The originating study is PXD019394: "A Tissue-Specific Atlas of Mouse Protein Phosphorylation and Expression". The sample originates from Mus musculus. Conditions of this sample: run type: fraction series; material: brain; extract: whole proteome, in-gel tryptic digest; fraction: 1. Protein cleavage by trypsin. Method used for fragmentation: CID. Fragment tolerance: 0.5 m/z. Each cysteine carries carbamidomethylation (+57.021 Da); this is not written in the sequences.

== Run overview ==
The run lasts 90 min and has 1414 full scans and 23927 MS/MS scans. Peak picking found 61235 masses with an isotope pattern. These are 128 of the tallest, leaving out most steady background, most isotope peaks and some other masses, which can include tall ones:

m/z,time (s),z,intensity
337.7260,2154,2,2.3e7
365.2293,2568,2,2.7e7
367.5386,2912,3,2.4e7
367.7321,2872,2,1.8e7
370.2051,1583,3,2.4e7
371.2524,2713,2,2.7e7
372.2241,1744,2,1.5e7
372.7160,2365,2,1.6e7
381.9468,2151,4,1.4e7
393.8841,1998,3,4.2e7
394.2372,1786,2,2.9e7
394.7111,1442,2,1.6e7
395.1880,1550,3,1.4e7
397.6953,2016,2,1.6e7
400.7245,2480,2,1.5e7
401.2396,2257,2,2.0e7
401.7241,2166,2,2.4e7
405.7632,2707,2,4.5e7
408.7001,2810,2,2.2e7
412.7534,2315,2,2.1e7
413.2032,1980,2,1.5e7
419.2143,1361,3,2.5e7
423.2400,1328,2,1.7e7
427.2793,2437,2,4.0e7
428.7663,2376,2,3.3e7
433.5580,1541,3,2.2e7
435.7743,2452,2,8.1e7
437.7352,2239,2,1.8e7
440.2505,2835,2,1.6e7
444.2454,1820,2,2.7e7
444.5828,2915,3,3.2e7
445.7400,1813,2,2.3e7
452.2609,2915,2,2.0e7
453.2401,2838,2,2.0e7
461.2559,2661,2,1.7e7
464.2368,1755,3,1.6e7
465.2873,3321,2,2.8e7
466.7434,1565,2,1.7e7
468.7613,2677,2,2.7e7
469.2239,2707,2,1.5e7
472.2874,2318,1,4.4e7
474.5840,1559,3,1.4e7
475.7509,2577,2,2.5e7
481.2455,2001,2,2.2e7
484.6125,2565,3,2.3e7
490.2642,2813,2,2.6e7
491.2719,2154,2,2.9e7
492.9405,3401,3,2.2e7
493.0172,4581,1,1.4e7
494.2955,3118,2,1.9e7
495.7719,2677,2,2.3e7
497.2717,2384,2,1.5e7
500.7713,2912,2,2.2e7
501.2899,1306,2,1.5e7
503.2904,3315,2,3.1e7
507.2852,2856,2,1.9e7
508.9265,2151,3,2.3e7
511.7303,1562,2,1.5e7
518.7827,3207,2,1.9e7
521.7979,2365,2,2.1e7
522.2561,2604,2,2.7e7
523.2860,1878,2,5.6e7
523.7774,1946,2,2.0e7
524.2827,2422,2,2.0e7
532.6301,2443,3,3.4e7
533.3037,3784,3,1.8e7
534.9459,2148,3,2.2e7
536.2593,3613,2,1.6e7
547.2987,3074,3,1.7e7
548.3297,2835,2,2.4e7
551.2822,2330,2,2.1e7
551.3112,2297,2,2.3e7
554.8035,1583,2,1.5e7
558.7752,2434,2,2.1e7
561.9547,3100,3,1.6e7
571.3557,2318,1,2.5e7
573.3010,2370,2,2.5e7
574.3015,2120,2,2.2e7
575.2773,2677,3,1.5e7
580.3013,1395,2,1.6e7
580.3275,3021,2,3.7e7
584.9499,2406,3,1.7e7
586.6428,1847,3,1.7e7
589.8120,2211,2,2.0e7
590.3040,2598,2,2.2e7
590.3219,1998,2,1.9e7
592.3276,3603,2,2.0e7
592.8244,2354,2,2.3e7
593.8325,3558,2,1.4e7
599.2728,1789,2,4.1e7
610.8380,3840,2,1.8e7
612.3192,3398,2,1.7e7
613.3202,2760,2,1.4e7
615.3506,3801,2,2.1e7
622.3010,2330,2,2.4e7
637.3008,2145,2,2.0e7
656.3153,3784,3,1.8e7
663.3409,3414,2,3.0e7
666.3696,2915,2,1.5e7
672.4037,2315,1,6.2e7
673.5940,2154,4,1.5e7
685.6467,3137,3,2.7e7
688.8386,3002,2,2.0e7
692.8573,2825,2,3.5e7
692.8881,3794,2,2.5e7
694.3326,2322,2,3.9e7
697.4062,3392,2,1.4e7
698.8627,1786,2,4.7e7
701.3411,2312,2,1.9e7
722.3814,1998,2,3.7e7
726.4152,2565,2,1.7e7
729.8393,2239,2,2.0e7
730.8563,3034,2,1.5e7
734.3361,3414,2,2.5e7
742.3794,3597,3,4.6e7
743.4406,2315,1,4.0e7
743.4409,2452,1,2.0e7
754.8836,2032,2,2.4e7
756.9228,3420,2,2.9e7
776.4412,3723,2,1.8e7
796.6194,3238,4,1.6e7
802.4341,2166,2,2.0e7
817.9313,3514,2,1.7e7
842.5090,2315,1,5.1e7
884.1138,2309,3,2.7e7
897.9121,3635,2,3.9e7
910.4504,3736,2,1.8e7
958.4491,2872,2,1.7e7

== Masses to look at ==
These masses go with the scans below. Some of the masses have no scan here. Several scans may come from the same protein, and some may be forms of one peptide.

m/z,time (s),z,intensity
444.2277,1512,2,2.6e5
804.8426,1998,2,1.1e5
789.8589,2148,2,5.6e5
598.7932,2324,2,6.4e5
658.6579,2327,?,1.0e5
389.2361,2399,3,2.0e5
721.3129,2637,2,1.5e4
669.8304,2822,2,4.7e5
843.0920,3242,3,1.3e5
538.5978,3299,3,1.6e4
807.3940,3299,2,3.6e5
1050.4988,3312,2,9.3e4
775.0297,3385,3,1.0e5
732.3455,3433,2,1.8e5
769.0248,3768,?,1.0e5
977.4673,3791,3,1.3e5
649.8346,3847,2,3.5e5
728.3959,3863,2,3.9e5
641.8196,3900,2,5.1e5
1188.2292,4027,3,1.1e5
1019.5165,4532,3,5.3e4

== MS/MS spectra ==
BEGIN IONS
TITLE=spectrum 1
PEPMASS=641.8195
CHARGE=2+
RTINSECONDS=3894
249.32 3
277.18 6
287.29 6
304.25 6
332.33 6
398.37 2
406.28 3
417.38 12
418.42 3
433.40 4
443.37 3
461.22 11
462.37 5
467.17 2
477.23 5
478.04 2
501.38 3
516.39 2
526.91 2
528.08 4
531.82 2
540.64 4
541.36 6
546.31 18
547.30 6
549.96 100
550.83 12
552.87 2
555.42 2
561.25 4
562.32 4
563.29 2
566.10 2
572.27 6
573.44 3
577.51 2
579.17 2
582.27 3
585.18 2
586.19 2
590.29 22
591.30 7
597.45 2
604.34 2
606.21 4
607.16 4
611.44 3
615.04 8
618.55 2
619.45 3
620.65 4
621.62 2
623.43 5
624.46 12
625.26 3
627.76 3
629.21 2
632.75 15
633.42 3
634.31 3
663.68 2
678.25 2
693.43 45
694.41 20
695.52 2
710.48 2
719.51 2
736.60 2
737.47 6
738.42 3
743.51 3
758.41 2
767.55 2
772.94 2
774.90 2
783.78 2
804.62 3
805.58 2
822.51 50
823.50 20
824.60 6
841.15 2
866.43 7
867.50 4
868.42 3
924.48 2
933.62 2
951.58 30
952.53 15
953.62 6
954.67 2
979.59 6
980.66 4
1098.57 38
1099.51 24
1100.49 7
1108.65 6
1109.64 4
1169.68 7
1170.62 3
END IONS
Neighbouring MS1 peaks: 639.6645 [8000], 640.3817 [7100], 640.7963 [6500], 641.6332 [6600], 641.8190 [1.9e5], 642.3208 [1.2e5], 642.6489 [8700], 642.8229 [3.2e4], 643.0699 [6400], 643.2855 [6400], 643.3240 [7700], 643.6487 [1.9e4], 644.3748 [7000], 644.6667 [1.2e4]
Matched peaks: 417.38 (y3); 546.31 (y4); 693.43 (y5); 822.51 (y6); 951.58 (y7); 1098.57 (y8); 549.96 (y8++); 1169.68 (y9); 332.33 (b3); 461.22 (b4); 590.29 (b5); 737.47 (b6); 866.43 (b7); 979.59 (b8); 1108.65 (b9); 443.37 (b4-H2O); 572.27 (b5-H2O); 719.51 (b6-H2O); 433.40 (a4); 632.75 (p-H2O++); 418.42 (y3 iso1); 547.30 (y4 iso1); 573.44 (b5-H2O iso1); 591.30 (b5 iso1); 694.41 (y5 iso1); 738.42 (b6 iso1); 823.50 (y6 iso1); 867.50 (b7 iso1); 952.53 (y7 iso1); 980.66 (b8 iso1); 1099.51 (y8 iso1); 1109.64 (b9 iso1); 1170.62 (y9 iso1)
Peptide candidates: {"LAFEEFELER": "high"}

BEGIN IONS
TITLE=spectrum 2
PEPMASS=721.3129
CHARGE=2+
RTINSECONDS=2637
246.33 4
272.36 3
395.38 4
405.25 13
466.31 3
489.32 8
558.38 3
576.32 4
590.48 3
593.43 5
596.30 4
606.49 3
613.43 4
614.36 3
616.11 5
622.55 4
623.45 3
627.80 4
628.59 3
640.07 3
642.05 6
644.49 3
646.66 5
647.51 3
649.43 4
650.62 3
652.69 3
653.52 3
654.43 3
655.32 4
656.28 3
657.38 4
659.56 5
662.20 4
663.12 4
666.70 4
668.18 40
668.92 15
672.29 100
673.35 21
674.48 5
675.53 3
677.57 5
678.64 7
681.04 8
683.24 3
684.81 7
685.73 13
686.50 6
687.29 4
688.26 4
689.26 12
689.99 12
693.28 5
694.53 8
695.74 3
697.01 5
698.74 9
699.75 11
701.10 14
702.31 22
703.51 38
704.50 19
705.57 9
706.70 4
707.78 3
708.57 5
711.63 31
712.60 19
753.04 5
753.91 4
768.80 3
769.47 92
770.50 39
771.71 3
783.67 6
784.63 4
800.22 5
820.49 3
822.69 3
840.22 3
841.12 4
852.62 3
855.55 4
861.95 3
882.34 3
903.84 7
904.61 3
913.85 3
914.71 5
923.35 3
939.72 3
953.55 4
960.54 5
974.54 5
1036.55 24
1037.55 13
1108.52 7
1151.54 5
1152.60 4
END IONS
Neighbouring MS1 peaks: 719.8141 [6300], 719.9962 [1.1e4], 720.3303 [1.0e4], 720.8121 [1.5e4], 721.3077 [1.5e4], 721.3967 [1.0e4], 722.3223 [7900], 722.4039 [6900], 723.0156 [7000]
Matched peaks: 395.38 (y3); 558.38 (y4); 769.47 (y6); 1036.55 (y9); 1151.54 (y10); 405.25 (b3); 672.29 (y5 or b6); 711.63 (p-H2O++); 770.50 (y6 iso1); 1037.55 (y9 iso1); 1152.60 (y10 iso1)
Peptide candidates: {"CEDPGIPNYGYR isolated at M+1": "medium", "CEDPGIPN[+0.9840]YGYR": "very low"}

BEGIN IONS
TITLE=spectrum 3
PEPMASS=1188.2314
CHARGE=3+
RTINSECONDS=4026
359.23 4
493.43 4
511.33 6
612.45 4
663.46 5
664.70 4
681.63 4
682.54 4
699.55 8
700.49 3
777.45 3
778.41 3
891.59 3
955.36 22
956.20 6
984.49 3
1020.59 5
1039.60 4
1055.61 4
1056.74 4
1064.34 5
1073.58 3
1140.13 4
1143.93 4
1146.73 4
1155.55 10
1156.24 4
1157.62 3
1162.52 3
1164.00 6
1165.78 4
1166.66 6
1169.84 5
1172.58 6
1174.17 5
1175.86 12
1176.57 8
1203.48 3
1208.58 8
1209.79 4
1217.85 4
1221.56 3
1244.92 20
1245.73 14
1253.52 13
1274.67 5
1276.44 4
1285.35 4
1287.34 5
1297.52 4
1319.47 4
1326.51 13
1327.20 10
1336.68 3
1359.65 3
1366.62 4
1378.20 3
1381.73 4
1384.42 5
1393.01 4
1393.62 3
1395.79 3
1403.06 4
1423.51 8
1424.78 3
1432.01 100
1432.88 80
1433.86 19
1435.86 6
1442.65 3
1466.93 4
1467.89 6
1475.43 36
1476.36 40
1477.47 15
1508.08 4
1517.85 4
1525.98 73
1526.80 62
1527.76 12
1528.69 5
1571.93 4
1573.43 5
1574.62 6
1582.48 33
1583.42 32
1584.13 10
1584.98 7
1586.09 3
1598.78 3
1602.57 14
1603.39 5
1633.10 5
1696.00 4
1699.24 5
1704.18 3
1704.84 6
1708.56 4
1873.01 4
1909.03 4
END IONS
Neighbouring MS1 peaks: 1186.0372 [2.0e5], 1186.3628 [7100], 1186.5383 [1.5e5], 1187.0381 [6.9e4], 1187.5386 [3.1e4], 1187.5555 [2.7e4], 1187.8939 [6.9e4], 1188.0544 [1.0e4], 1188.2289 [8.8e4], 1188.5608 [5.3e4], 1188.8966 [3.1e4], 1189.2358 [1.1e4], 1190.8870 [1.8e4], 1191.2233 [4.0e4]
Matched peaks: 359.23 (y3); 777.45 (y7); 1175.86 (y10); 1274.67 (y11); 1571.93 (y13); 1873.01 (y16); 1244.92 (y21++); 1326.51 (y22++); 1432.01 (y24++); 955.36 (y24+++); 1475.43 (y25++); 1525.98 (y26++); 1582.48 (y27++); 511.33 (b6); 612.45 (b7); 1073.58 (b11); 1336.68 (b24++); 1602.57 (b29++); 1157.62 (y10-H2O); 778.41 (b9-H2O); 699.55 (b8 or b14++)
Peptide candidates: {"GPSGVITSPNYPVQYEDN[+0.9840]AHCVWVITTTDPDK isolated at M+1": "medium", "GPSGVITSPNYPVQ[+0.9840]YEDNAHCVWVITTTDPDK isolated at M+1": "very low"}

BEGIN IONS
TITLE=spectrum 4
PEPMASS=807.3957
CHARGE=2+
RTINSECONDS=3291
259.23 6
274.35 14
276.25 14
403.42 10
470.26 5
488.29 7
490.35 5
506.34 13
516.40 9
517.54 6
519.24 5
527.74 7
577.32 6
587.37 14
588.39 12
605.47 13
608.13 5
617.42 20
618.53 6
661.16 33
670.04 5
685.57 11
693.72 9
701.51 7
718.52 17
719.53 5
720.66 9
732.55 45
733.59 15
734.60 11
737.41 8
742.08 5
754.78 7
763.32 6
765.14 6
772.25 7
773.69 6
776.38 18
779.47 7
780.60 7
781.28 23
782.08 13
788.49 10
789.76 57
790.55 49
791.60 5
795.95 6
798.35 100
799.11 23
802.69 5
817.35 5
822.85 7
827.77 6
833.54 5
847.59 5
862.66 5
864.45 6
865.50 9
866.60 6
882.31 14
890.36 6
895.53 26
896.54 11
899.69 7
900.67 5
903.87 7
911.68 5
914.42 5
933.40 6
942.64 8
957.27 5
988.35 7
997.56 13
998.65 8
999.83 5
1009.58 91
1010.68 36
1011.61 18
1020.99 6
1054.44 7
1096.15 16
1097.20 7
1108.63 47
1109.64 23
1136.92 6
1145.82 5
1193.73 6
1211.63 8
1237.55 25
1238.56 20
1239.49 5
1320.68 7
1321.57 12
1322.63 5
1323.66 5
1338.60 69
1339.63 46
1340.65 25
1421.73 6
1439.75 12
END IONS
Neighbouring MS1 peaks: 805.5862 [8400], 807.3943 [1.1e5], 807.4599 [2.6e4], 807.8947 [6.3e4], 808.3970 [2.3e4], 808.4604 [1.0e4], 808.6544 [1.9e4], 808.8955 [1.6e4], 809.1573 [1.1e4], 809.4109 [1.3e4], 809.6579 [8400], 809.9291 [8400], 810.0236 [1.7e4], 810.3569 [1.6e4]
Matched peaks: 274.35 (y2); 403.42 (y3); 516.40 (y4); 617.42 (y5); 732.55 (y6); 895.53 (y7); 1009.58 (y8); 1108.63 (y9); 1237.55 (y10); 1338.60 (y11); 276.25 (b2); 506.34 (b4); 605.47 (b5); 882.31 (b7); 997.56 (b8); 1211.63 (b10); 1439.75 (b12); 1320.68 (y11-H2O); 259.23 (b2-NH3); 488.29 (b4-H2O); 587.37 (b5-H2O); 864.45 (b7-H2O); 865.50 (b7-NH3); 1323.66 (b11-NH3); 1421.73 (b12-H2O); 577.32 (a5); 798.35 (p-H2O++); 618.53 (y5 iso1); 733.59 (y6 iso1); 866.60 (b7-NH3 iso1); 896.54 (y7 iso1); 998.65 (b8 iso1); 1010.68 (y8 iso1); 1109.64 (y9 iso1); 1238.56 (y10 iso1); 1339.63 (y11 iso1)
Peptide candidates: {"FQTEVNYDTLEVR": "high"}

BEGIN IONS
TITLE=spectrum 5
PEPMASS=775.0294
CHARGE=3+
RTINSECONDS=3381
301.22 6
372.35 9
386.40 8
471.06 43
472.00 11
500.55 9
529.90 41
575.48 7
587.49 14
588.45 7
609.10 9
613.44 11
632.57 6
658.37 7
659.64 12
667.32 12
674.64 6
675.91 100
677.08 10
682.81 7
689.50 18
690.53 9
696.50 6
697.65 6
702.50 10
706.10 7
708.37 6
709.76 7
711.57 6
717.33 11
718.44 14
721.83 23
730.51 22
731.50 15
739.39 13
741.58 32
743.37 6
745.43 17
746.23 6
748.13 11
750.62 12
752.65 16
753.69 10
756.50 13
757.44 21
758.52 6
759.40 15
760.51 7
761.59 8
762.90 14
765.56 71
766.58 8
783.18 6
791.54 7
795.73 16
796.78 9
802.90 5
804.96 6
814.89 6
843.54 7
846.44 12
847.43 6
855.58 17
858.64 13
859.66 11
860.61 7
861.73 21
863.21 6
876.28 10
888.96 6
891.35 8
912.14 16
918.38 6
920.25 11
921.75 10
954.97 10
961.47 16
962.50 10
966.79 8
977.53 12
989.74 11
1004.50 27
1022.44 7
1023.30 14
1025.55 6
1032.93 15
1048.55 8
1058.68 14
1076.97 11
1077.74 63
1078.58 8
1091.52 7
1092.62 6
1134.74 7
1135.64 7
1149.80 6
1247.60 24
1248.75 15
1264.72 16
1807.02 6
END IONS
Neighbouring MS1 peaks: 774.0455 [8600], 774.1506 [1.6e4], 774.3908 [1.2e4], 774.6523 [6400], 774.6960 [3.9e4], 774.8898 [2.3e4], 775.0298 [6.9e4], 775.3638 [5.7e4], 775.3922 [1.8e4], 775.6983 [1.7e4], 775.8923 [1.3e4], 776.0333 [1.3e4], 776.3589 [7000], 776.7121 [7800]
Matched peaks: 372.35 (y4); 500.55 (y5); 741.58 (y7); 1058.68 (y10); 529.90 (y10++); 587.49 (y11++); 667.32 (y12++); 804.96 (y14++); 1048.55 (y19++); 989.74 (b9); 1149.80 (b10); 575.48 (b10++); 1264.72 (b11); 791.54 (b14++); 1004.50 (b18++); 696.50 (b7-H2O); 843.54 (b8-H2O); 613.44 (y6 or b6); 846.44 (b15-H2O++ or y15-H2O++); 855.58 (y15++ or b15++); 912.14 (y16++ or b16++)
Peptide candidates: {"EPGDTITFQCDPGYQLQGPAK isolated at M+1": "high"}

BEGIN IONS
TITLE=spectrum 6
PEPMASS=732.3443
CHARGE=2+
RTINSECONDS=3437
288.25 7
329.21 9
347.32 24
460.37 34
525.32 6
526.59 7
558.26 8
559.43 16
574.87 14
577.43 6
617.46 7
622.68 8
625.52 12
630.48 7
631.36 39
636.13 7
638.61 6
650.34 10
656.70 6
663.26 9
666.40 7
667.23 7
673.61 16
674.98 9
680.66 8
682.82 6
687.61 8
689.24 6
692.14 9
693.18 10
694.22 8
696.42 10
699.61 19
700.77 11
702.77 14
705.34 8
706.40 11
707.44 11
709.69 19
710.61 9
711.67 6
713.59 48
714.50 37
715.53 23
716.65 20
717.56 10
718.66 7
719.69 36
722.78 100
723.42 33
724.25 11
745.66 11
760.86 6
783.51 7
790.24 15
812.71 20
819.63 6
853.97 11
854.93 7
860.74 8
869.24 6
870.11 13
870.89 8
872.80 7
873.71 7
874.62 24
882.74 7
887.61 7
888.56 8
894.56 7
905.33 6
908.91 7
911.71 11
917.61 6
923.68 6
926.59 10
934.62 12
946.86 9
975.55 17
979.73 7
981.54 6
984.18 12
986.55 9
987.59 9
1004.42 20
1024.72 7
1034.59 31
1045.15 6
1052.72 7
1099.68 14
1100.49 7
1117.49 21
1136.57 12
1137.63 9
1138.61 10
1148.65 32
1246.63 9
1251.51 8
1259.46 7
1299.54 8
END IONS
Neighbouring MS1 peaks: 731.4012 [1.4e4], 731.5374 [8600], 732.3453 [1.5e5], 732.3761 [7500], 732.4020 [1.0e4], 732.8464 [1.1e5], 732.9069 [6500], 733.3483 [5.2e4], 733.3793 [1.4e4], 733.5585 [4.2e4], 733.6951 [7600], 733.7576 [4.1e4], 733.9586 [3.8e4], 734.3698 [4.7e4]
Matched peaks: 347.32 (y3); 460.37 (y4); 559.43 (y5); 745.66 (y6); 874.62 (y7); 1034.59 (y8); 1148.65 (y9); 574.87 (y9++); 631.36 (y10++); 674.98 (y11++); 905.33 (b7); 1004.42 (b8); 1117.49 (b9); 1246.63 (b10); 986.55 (b8-H2O); 288.25 (a3); 723.42 (p-H2O++)
Peptide candidates: {"DSLNCEWVIEAK": "high"}

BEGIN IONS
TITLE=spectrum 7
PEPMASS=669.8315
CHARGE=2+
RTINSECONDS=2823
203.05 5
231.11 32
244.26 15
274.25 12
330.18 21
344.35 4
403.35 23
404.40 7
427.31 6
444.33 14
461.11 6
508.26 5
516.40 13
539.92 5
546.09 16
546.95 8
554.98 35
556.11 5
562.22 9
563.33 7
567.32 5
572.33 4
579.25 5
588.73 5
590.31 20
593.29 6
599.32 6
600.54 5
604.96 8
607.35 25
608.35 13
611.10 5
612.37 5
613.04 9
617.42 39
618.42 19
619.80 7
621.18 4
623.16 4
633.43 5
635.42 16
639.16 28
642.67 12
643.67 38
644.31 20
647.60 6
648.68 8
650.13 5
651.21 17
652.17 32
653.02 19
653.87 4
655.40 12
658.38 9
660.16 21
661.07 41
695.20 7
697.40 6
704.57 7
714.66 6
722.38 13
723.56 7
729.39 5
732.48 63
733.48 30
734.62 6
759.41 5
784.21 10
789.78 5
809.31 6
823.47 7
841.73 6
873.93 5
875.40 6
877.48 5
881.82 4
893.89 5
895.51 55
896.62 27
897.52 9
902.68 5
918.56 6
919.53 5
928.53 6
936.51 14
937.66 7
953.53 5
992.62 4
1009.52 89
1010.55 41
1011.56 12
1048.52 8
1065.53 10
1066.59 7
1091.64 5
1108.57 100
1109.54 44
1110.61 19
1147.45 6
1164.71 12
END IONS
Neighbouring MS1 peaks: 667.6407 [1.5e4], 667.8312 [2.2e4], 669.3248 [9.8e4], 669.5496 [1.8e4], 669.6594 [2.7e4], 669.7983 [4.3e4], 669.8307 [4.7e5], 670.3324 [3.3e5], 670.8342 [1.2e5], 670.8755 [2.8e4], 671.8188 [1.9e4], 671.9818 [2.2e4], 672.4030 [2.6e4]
Relative to scan 4, the neutral mass is about 275.13 Da lighter. Recurring here: scan 4's y2, y3, y4, y5, y6, y7, y8 and y9. Moved by the same mass: that scan's b4 to 231.11 (b2 here), b5 to 330.18 (b3 here), b7 to 607.35 (b5 here), b8 to 722.38 (b6 here), b10 to 936.51 (b8 here).
Matched peaks: 274.25 (y2); 403.35 (y3); 516.40 (y4); 617.42 (y5); 732.48 (y6); 895.51 (y7); 1009.52 (y8); 1108.57 (y9); 554.98 (y9++); 231.11 (b2); 330.18 (b3); 444.33 (b4); 607.35 (b5); 722.38 (b6); 823.47 (b7); 936.51 (b8); 1065.53 (b9); 1164.71 (b10); 599.32 (y5-H2O); 877.48 (y7-H2O); 1091.64 (y9-NH3); 427.31 (b4-NH3); 590.31 (b5-NH3); 918.56 (b8-H2O); 1048.52 (b9-NH3); 661.07 (p-H2O++); 404.40 (y3 iso1); 608.35 (b5 iso1); 618.42 (y5 iso1); 723.56 (b6 iso1); 733.48 (y6 iso1); 896.62 (y7 iso1); 937.66 (b8 iso1); 1010.55 (y8 iso1); 1066.59 (b9 iso1); 1109.54 (y9 iso1)
Peptide candidates: {"TEVNYDTLEVR": "high"}

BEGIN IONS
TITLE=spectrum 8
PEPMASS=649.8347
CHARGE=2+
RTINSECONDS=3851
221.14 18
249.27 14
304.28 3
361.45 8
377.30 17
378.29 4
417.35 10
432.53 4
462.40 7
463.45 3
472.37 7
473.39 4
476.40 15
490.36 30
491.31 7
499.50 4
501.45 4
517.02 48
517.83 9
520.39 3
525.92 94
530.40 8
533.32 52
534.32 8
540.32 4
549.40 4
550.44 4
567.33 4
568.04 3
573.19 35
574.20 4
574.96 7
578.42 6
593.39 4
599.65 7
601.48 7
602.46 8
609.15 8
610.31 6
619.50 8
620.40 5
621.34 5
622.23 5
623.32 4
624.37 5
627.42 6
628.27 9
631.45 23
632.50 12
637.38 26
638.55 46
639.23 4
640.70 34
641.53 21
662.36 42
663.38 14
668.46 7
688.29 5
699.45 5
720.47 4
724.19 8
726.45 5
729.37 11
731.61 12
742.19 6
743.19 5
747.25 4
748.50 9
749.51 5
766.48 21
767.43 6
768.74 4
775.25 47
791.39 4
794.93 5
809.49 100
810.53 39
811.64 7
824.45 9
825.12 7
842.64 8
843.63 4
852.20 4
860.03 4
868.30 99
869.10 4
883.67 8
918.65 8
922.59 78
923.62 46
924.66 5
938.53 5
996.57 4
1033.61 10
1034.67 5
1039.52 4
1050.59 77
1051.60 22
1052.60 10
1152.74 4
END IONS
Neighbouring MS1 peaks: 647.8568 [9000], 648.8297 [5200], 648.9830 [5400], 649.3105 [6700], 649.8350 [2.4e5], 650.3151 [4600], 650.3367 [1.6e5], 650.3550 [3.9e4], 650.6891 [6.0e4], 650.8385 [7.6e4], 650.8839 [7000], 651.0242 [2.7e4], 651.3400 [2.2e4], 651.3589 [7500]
Matched peaks: 361.45 (y3); 476.40 (y4); 533.32 (y5); 662.36 (y6); 809.49 (y7); 922.59 (y8); 1050.59 (y9); 525.92 (y9++); 249.27 (b2); 377.30 (b3); 490.36 (b4); 637.38 (b5); 766.48 (b6); 938.53 (b8); 1039.52 (b9); 1152.74 (b10); 791.39 (y7-H2O); 1033.61 (y9-NH3); 472.37 (b4-H2O); 619.50 (b5-H2O); 748.50 (b6-H2O); 221.14 (a2); 462.40 (a4); 640.70 (p-H2O++); 378.29 (b3 iso1); 491.31 (b4 iso1); 534.32 (y5 iso1); 663.38 (y6 iso1); 767.43 (b6 iso1); 810.53 (y7 iso1); 923.62 (y8 iso1); 1034.67 (y9-NH3 iso1); 1051.60 (y9 iso1)
Peptide candidates: {"TFQLFEGDTLK": "high"}

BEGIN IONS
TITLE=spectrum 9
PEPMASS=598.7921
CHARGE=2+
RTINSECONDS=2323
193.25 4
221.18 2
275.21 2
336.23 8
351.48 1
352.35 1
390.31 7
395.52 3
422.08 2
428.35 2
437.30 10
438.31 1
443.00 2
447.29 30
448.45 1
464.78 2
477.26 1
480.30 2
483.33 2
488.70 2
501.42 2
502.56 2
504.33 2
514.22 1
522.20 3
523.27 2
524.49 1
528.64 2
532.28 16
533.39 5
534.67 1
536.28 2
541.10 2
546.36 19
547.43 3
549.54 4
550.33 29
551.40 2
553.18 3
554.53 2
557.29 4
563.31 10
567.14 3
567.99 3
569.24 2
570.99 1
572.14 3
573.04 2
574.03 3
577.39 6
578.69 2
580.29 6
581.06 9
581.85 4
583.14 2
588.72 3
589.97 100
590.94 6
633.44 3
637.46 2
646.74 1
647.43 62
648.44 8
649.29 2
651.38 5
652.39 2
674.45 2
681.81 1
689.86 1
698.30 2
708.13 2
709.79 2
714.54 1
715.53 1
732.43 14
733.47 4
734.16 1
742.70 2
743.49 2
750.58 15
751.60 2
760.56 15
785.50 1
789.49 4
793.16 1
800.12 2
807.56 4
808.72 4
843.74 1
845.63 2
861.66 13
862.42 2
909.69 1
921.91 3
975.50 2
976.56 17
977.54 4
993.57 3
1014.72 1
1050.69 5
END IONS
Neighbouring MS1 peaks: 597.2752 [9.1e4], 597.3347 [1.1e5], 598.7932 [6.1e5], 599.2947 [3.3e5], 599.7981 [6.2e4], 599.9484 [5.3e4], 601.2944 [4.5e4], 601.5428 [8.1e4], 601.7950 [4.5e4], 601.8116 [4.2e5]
Matched peaks: 390.31 (y4); 447.29 (y5); 546.36 (y6); 647.43 (y7); 760.56 (y8); 861.66 (y9); 976.56 (y10); 221.18 (b2); 336.23 (b3); 437.30 (b4); 550.33 (b5); 651.38 (b6); 750.58 (b7); 807.56 (b8); 993.57 (b10); 1050.69 (b11); 532.28 (b5-H2O); 633.44 (b6-H2O); 732.43 (b7-H2O); 789.49 (b8-H2O); 193.25 (a2); 589.97 (p-H2O++); 438.31 (b4 iso1); 448.45 (y5 iso1); 533.39 (b5-H2O iso1); 547.43 (y6 iso1); 551.40 (b5 iso1); 648.44 (y7 iso1); 652.39 (b6 iso1); 733.47 (b7-H2O iso1); 751.60 (b7 iso1); 977.54 (y10 iso1)
Peptide candidates: {"GYDTLTVGDAGK": "high"}

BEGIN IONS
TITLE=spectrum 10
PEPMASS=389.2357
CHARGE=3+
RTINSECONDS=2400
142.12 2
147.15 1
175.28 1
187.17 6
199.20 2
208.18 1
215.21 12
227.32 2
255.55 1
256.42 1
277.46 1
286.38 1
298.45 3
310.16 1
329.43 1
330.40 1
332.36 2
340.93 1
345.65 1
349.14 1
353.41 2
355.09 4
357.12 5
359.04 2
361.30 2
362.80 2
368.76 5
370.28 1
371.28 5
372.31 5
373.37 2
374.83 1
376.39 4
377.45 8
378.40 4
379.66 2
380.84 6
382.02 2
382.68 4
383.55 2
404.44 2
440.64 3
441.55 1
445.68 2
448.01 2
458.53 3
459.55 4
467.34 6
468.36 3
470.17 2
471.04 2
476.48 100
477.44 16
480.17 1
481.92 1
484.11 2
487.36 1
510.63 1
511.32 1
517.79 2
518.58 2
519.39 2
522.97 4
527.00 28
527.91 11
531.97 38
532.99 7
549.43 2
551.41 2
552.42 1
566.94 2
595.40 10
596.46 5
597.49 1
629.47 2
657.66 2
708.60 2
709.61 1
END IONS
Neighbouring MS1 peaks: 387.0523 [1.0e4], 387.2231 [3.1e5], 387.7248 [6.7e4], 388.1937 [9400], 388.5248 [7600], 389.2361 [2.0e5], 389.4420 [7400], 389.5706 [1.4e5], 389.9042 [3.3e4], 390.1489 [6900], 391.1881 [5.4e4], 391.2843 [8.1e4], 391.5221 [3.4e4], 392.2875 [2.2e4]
Matched peaks: 595.40 (y5); 298.45 (y5++); 476.48 (y9++); 527.00 (y10++); 215.21 (b2); 187.17 (a2); 596.46 (y5 iso1)
Peptide candidates: {"LTGSVLPHTIK": "high"}

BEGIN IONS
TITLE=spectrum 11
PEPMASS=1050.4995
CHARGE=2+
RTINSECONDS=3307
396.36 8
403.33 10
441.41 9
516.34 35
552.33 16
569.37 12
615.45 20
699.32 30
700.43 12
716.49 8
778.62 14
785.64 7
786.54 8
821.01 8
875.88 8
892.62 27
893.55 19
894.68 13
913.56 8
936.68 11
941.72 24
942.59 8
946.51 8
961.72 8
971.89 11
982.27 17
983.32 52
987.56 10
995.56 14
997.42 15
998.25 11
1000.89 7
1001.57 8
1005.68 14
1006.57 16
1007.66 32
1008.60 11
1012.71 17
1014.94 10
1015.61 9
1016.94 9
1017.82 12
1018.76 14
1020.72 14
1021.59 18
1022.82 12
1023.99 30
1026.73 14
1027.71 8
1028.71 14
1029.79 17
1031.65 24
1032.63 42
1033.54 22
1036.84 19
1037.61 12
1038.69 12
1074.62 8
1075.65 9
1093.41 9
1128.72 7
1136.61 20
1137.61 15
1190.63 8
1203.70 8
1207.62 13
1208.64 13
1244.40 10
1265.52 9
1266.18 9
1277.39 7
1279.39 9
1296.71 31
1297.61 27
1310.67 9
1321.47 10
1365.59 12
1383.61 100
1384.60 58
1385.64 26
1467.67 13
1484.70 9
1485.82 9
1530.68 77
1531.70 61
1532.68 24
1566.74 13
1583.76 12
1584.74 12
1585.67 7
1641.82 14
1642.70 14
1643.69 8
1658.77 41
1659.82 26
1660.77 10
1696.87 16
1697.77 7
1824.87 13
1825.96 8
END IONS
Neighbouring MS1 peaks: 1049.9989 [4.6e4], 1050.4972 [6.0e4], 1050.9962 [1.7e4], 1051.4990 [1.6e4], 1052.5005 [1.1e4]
Matched peaks: 403.33 (y4); 516.34 (y5); 615.45 (y6); 778.62 (y7); 892.62 (y8); 1007.66 (y9); 1136.61 (y10); 1296.71 (y11); 1383.61 (y12); 1530.68 (y13); 1658.77 (y14); 936.68 (y16++); 1000.89 (y18++); 441.41 (b5); 569.37 (b6); 716.49 (b7); 1207.62 (b11); 1321.47 (b12); 1484.70 (b13); 1583.76 (b14); 1696.87 (b15); 1824.87 (b16); 1641.82 (y14-NH3); 821.01 (y14-H2O++); 552.33 (b6-NH3); 699.32 (b7-NH3); 785.64 (b8-H2O); 786.54 (b8-NH3); 946.51 (b9-NH3); 1074.62 (b10-H2O); 1190.63 (b11-NH3); 1467.67 (b13-NH3); 1566.74 (b14-NH3); 700.43 (b7-NH3 iso1); 893.55 (y8 iso1); 1008.60 (y9 iso1); 1137.61 (y10 iso1); 1208.64 (b11 iso1); 1297.61 (y11 iso1); 1384.60 (y12 iso1); 1485.82 (b13 iso1); 1531.70 (y13 iso1); 1584.74 (b14 iso1); 1642.70 (y14-NH3 iso1); 1659.82 (y14 iso1); 1697.77 (b15 iso1); 1825.96 (b16 iso1)
Peptide candidates: {"VGANVQFSCEDNYVLQGAK isolated at M+1": "high"}

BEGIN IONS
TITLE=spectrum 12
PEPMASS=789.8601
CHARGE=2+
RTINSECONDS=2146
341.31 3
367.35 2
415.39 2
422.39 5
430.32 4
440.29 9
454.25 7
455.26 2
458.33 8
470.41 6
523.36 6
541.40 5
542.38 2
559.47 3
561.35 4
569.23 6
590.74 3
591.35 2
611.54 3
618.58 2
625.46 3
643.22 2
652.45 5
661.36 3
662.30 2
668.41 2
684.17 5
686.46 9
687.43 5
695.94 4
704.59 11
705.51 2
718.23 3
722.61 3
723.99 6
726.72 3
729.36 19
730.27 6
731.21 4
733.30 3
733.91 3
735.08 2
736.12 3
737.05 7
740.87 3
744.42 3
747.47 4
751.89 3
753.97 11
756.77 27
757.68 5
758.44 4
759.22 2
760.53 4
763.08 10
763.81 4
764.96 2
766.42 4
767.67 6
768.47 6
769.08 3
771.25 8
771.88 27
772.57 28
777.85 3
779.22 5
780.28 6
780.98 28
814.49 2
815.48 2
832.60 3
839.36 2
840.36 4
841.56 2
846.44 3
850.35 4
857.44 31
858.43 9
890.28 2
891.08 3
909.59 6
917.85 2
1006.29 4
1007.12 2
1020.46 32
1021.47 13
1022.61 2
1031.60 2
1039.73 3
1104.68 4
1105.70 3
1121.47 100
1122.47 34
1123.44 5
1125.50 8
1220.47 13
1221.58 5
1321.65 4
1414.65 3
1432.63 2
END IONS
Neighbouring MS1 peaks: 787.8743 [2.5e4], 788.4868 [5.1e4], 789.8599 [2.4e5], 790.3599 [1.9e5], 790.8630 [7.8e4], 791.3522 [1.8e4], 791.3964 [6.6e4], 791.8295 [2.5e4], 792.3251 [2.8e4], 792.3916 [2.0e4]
Matched peaks: 367.35 (y3); 454.25 (y4); 569.23 (y5); 729.36 (y6); 857.44 (y7); 1020.46 (y8); 1121.47 (y9); 1220.47 (y10); 1321.65 (y11); 458.33 (b5); 559.47 (b6); 850.35 (b8); 1125.50 (b10); 1432.63 (b13); 839.36 (y7-H2O); 840.36 (y7-NH3); 440.29 (b5-H2O); 541.40 (b6-H2O); 1414.65 (b13-H2O); 430.32 (a5); 780.98 (p-H2O++); 455.26 (y4 iso1); 542.38 (b6-H2O iso1); 730.27 (y6 iso1); 841.56 (y7-NH3 iso1); 858.43 (y7 iso1); 1021.47 (y8 iso1); 1122.47 (y9 iso1); 1221.58 (y10 iso1)
Peptide candidates: {"LGSTVTYQCDSGYK": "high"}

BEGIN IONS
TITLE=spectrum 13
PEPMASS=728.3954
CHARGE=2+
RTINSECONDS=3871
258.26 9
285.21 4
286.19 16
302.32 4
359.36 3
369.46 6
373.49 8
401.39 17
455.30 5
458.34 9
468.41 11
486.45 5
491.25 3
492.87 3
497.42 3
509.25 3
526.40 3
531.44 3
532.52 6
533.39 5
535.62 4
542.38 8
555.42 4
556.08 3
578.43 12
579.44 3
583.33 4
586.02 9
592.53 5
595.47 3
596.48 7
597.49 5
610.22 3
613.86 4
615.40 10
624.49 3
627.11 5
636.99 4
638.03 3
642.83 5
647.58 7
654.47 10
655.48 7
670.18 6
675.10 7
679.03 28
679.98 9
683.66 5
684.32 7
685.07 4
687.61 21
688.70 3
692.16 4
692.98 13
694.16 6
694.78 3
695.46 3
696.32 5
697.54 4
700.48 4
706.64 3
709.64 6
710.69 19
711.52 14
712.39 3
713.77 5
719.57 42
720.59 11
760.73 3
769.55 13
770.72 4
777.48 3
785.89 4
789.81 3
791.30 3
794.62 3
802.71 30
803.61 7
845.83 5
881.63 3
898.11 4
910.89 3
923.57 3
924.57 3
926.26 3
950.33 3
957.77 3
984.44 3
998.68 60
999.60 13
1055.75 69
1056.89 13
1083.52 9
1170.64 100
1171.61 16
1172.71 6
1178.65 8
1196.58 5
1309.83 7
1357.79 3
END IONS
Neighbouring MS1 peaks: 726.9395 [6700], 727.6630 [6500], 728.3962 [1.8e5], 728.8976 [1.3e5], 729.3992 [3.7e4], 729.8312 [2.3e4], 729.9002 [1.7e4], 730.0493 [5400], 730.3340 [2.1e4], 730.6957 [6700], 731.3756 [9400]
Matched peaks: 373.49 (y3); 486.45 (y4); 687.61 (y6); 802.71 (y7); 998.68 (y9); 1055.75 (y10); 1170.64 (y11); 586.02 (y11++); 679.03 (y12++); 286.19 (b2); 401.39 (b3); 458.34 (b4); 555.42 (b5); 654.47 (b6); 769.55 (b7); 1083.52 (b10); 1196.58 (b11); 1309.83 (b12); 468.41 (y4-H2O); 1178.65 (b11-H2O); 258.26 (a2); 719.57 (p-H2O++); 688.70 (y6 iso1); 770.72 (b7 iso1); 803.61 (y7 iso1); 999.60 (y9 iso1); 1056.89 (y10 iso1); 1171.61 (y11 iso1)
Peptide candidates: {"VWDGPVDSNILLK": "high"}

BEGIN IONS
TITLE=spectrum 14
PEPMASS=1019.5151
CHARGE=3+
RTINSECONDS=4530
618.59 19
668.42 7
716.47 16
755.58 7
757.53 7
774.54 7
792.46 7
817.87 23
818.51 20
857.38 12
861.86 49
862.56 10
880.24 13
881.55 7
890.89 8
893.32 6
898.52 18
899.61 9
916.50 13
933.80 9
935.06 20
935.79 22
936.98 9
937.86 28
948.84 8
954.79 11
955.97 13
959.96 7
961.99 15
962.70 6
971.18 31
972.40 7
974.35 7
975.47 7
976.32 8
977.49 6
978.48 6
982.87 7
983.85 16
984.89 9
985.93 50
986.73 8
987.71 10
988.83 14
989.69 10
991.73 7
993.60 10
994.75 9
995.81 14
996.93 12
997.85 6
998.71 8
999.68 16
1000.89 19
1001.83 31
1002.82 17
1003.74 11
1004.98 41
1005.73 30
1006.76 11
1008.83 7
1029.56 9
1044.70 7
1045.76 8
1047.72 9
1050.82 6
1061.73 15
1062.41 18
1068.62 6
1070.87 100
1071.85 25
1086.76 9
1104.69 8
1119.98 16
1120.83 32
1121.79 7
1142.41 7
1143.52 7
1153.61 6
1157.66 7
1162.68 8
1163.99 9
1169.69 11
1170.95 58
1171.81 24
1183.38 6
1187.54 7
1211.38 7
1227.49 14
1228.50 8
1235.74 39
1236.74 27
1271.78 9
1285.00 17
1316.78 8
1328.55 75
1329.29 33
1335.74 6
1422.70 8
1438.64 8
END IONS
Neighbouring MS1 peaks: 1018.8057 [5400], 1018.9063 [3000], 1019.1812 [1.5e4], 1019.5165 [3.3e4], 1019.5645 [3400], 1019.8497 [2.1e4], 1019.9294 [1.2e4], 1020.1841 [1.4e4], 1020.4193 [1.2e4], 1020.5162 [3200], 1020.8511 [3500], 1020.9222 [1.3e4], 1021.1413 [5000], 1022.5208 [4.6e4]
Matched peaks: 668.42 (y6); 755.58 (y7); 1235.74 (y12); 818.51 (y16++); 935.79 (y18++); 985.93 (y19++); 1070.87 (y21++); 1120.83 (y22++); 1170.95 (y23++); 857.38 (y25+++); 1328.55 (y26++); 716.47 (b7); 916.50 (b9); 1029.56 (b10); 1187.54 (b12); 959.96 (b19++); 995.81 (b20++); 1335.74 (b27++); 1068.62 (b11-H2O); 861.86 (b17++ or y17++); 1316.78 (y13-H2O or b13-H2O); 1236.74 (y12 iso1)
Peptide candidates: {"DDGISDITVLGTFSGN[+0.9840]EVPAQLASSGHIVR": "medium", "DDGISDITVLGTFSGNEVPAQLASSGHIVR isolated at M+1": "very low", "DDGISDITVLGTFSGNEVPAQ[+0.9840]LASSGHIVR": "very low"}

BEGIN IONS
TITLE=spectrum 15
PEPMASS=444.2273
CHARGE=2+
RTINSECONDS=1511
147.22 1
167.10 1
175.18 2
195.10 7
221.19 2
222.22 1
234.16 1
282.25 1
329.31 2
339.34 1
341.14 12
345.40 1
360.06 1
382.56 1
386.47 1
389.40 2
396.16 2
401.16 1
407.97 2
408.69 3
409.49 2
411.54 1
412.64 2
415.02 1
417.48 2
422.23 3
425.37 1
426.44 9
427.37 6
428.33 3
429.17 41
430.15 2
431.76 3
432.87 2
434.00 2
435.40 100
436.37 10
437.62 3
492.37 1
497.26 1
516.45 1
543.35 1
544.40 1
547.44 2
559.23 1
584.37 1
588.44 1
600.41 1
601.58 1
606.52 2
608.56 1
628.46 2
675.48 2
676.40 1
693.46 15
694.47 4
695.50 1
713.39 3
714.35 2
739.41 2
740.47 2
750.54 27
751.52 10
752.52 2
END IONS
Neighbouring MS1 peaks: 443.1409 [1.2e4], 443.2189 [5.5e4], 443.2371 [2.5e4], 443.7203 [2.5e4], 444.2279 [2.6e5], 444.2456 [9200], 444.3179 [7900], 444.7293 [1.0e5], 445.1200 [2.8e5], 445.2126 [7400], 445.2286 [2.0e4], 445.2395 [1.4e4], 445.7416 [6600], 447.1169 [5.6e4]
Matched peaks: 175.18 (y1); 606.52 (y5); 693.46 (y6); 750.54 (y7); 195.10 (b2); 713.39 (b7); 435.40 (p-H2O++); 694.47 (y6 iso1); 714.35 (b7 iso1); 751.52 (y7 iso1)
Peptide candidates: {"HGSNFGIR": "high"}

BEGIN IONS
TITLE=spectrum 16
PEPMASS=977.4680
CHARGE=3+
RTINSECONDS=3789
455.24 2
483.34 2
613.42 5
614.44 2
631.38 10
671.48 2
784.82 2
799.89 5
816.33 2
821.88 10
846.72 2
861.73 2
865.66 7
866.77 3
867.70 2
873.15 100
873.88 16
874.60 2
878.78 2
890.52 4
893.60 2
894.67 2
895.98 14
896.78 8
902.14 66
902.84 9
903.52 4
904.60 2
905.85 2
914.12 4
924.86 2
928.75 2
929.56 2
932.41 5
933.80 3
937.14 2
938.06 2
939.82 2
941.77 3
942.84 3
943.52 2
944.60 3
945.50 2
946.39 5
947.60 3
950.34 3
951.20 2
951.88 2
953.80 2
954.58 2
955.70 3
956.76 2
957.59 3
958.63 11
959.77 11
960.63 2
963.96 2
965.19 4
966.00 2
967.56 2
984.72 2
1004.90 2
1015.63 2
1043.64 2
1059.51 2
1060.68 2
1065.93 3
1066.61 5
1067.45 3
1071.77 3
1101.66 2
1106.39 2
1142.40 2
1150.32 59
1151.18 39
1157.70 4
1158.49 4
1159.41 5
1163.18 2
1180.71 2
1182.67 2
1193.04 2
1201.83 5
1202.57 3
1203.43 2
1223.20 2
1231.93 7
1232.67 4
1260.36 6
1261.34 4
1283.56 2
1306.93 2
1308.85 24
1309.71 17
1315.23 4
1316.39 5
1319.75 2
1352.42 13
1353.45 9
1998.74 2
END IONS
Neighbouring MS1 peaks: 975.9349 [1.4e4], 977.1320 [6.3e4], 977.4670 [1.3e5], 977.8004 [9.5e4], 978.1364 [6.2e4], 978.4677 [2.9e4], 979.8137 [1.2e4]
Matched peaks: 1150.32 (y20++); 1231.93 (y21++); 1260.36 (y22++); 1308.85 (y23++); 873.15 (y23+++); 1352.42 (y24++); 902.14 (y24+++); 631.38 (b6); 957.59 (b17++); 1315.23 (b23++); 895.98 (y24-H2O+++)
Peptide candidates: {"ILSPGYPAPYDNNLHCTWTIEADPGK isolated at M+1": "fairly high", "ILSPGYPAPYDNN[+0.9840]LHCTWTIEADPGK": "very low"}

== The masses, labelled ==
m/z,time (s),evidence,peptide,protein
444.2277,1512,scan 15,HGSNFGIR,Csmd1
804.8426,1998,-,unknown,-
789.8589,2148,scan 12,LGSTVTYQCDSGYK,Csmd1
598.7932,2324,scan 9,GYDTLTVGDAGK,Csmd1
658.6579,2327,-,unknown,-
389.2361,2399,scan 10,LTGSVLPHTIK,Csmd1
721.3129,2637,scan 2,CEDPGIPNYGYR isolated at M+1 (uncertain),Csmd1
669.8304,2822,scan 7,TEVNYDTLEVR,Csmd1
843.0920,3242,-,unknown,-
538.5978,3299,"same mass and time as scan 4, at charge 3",FQTEVNYDTLEVR,Csmd1
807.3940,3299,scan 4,FQTEVNYDTLEVR,Csmd1
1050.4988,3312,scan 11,VGANVQFSCEDNYVLQGAK isolated at M+1,Csmd1
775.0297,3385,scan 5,EPGDTITFQCDPGYQLQGPAK isolated at M+1,Csmd1
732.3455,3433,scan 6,DSLNCEWVIEAK,Csmd1
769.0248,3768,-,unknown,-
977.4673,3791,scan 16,ILSPGYPAPYDNNLHCTWTIEADPGK isolated at M+1,Csmd1
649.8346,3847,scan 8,TFQLFEGDTLK,Csmd1
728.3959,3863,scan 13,VWDGPVDSNILLK,Csmd1
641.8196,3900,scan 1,LAFEEFELER,Csmd1
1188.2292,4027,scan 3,GPSGVITSPNYPVQYEDN[+0.9840]AHCVWVITTTDPDK isolated at M+1 (uncertain),Csmd1
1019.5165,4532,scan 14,DDGISDITVLGTFSGN[+0.9840]EVPAQLASSGHIVR (uncertain),Csmd1

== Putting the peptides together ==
- Scans 1, 2, 3, 4, 5, 6, 7, 8, 9, 10, 11, 12, 13, 14, 15 and 16: 16 peptides of CUB and sushi domain-containing protein 1 (Csmd1, Q923L3). These scans cover residues 367-385, 417-448, 452-473, 642-671, 780-791, 803-815, 885-892, 999-1009, 1148-1158, 1217-1228, 1289-1314, 1334-1346, 1408-1428 and 1582-1595 of its 3564 residues.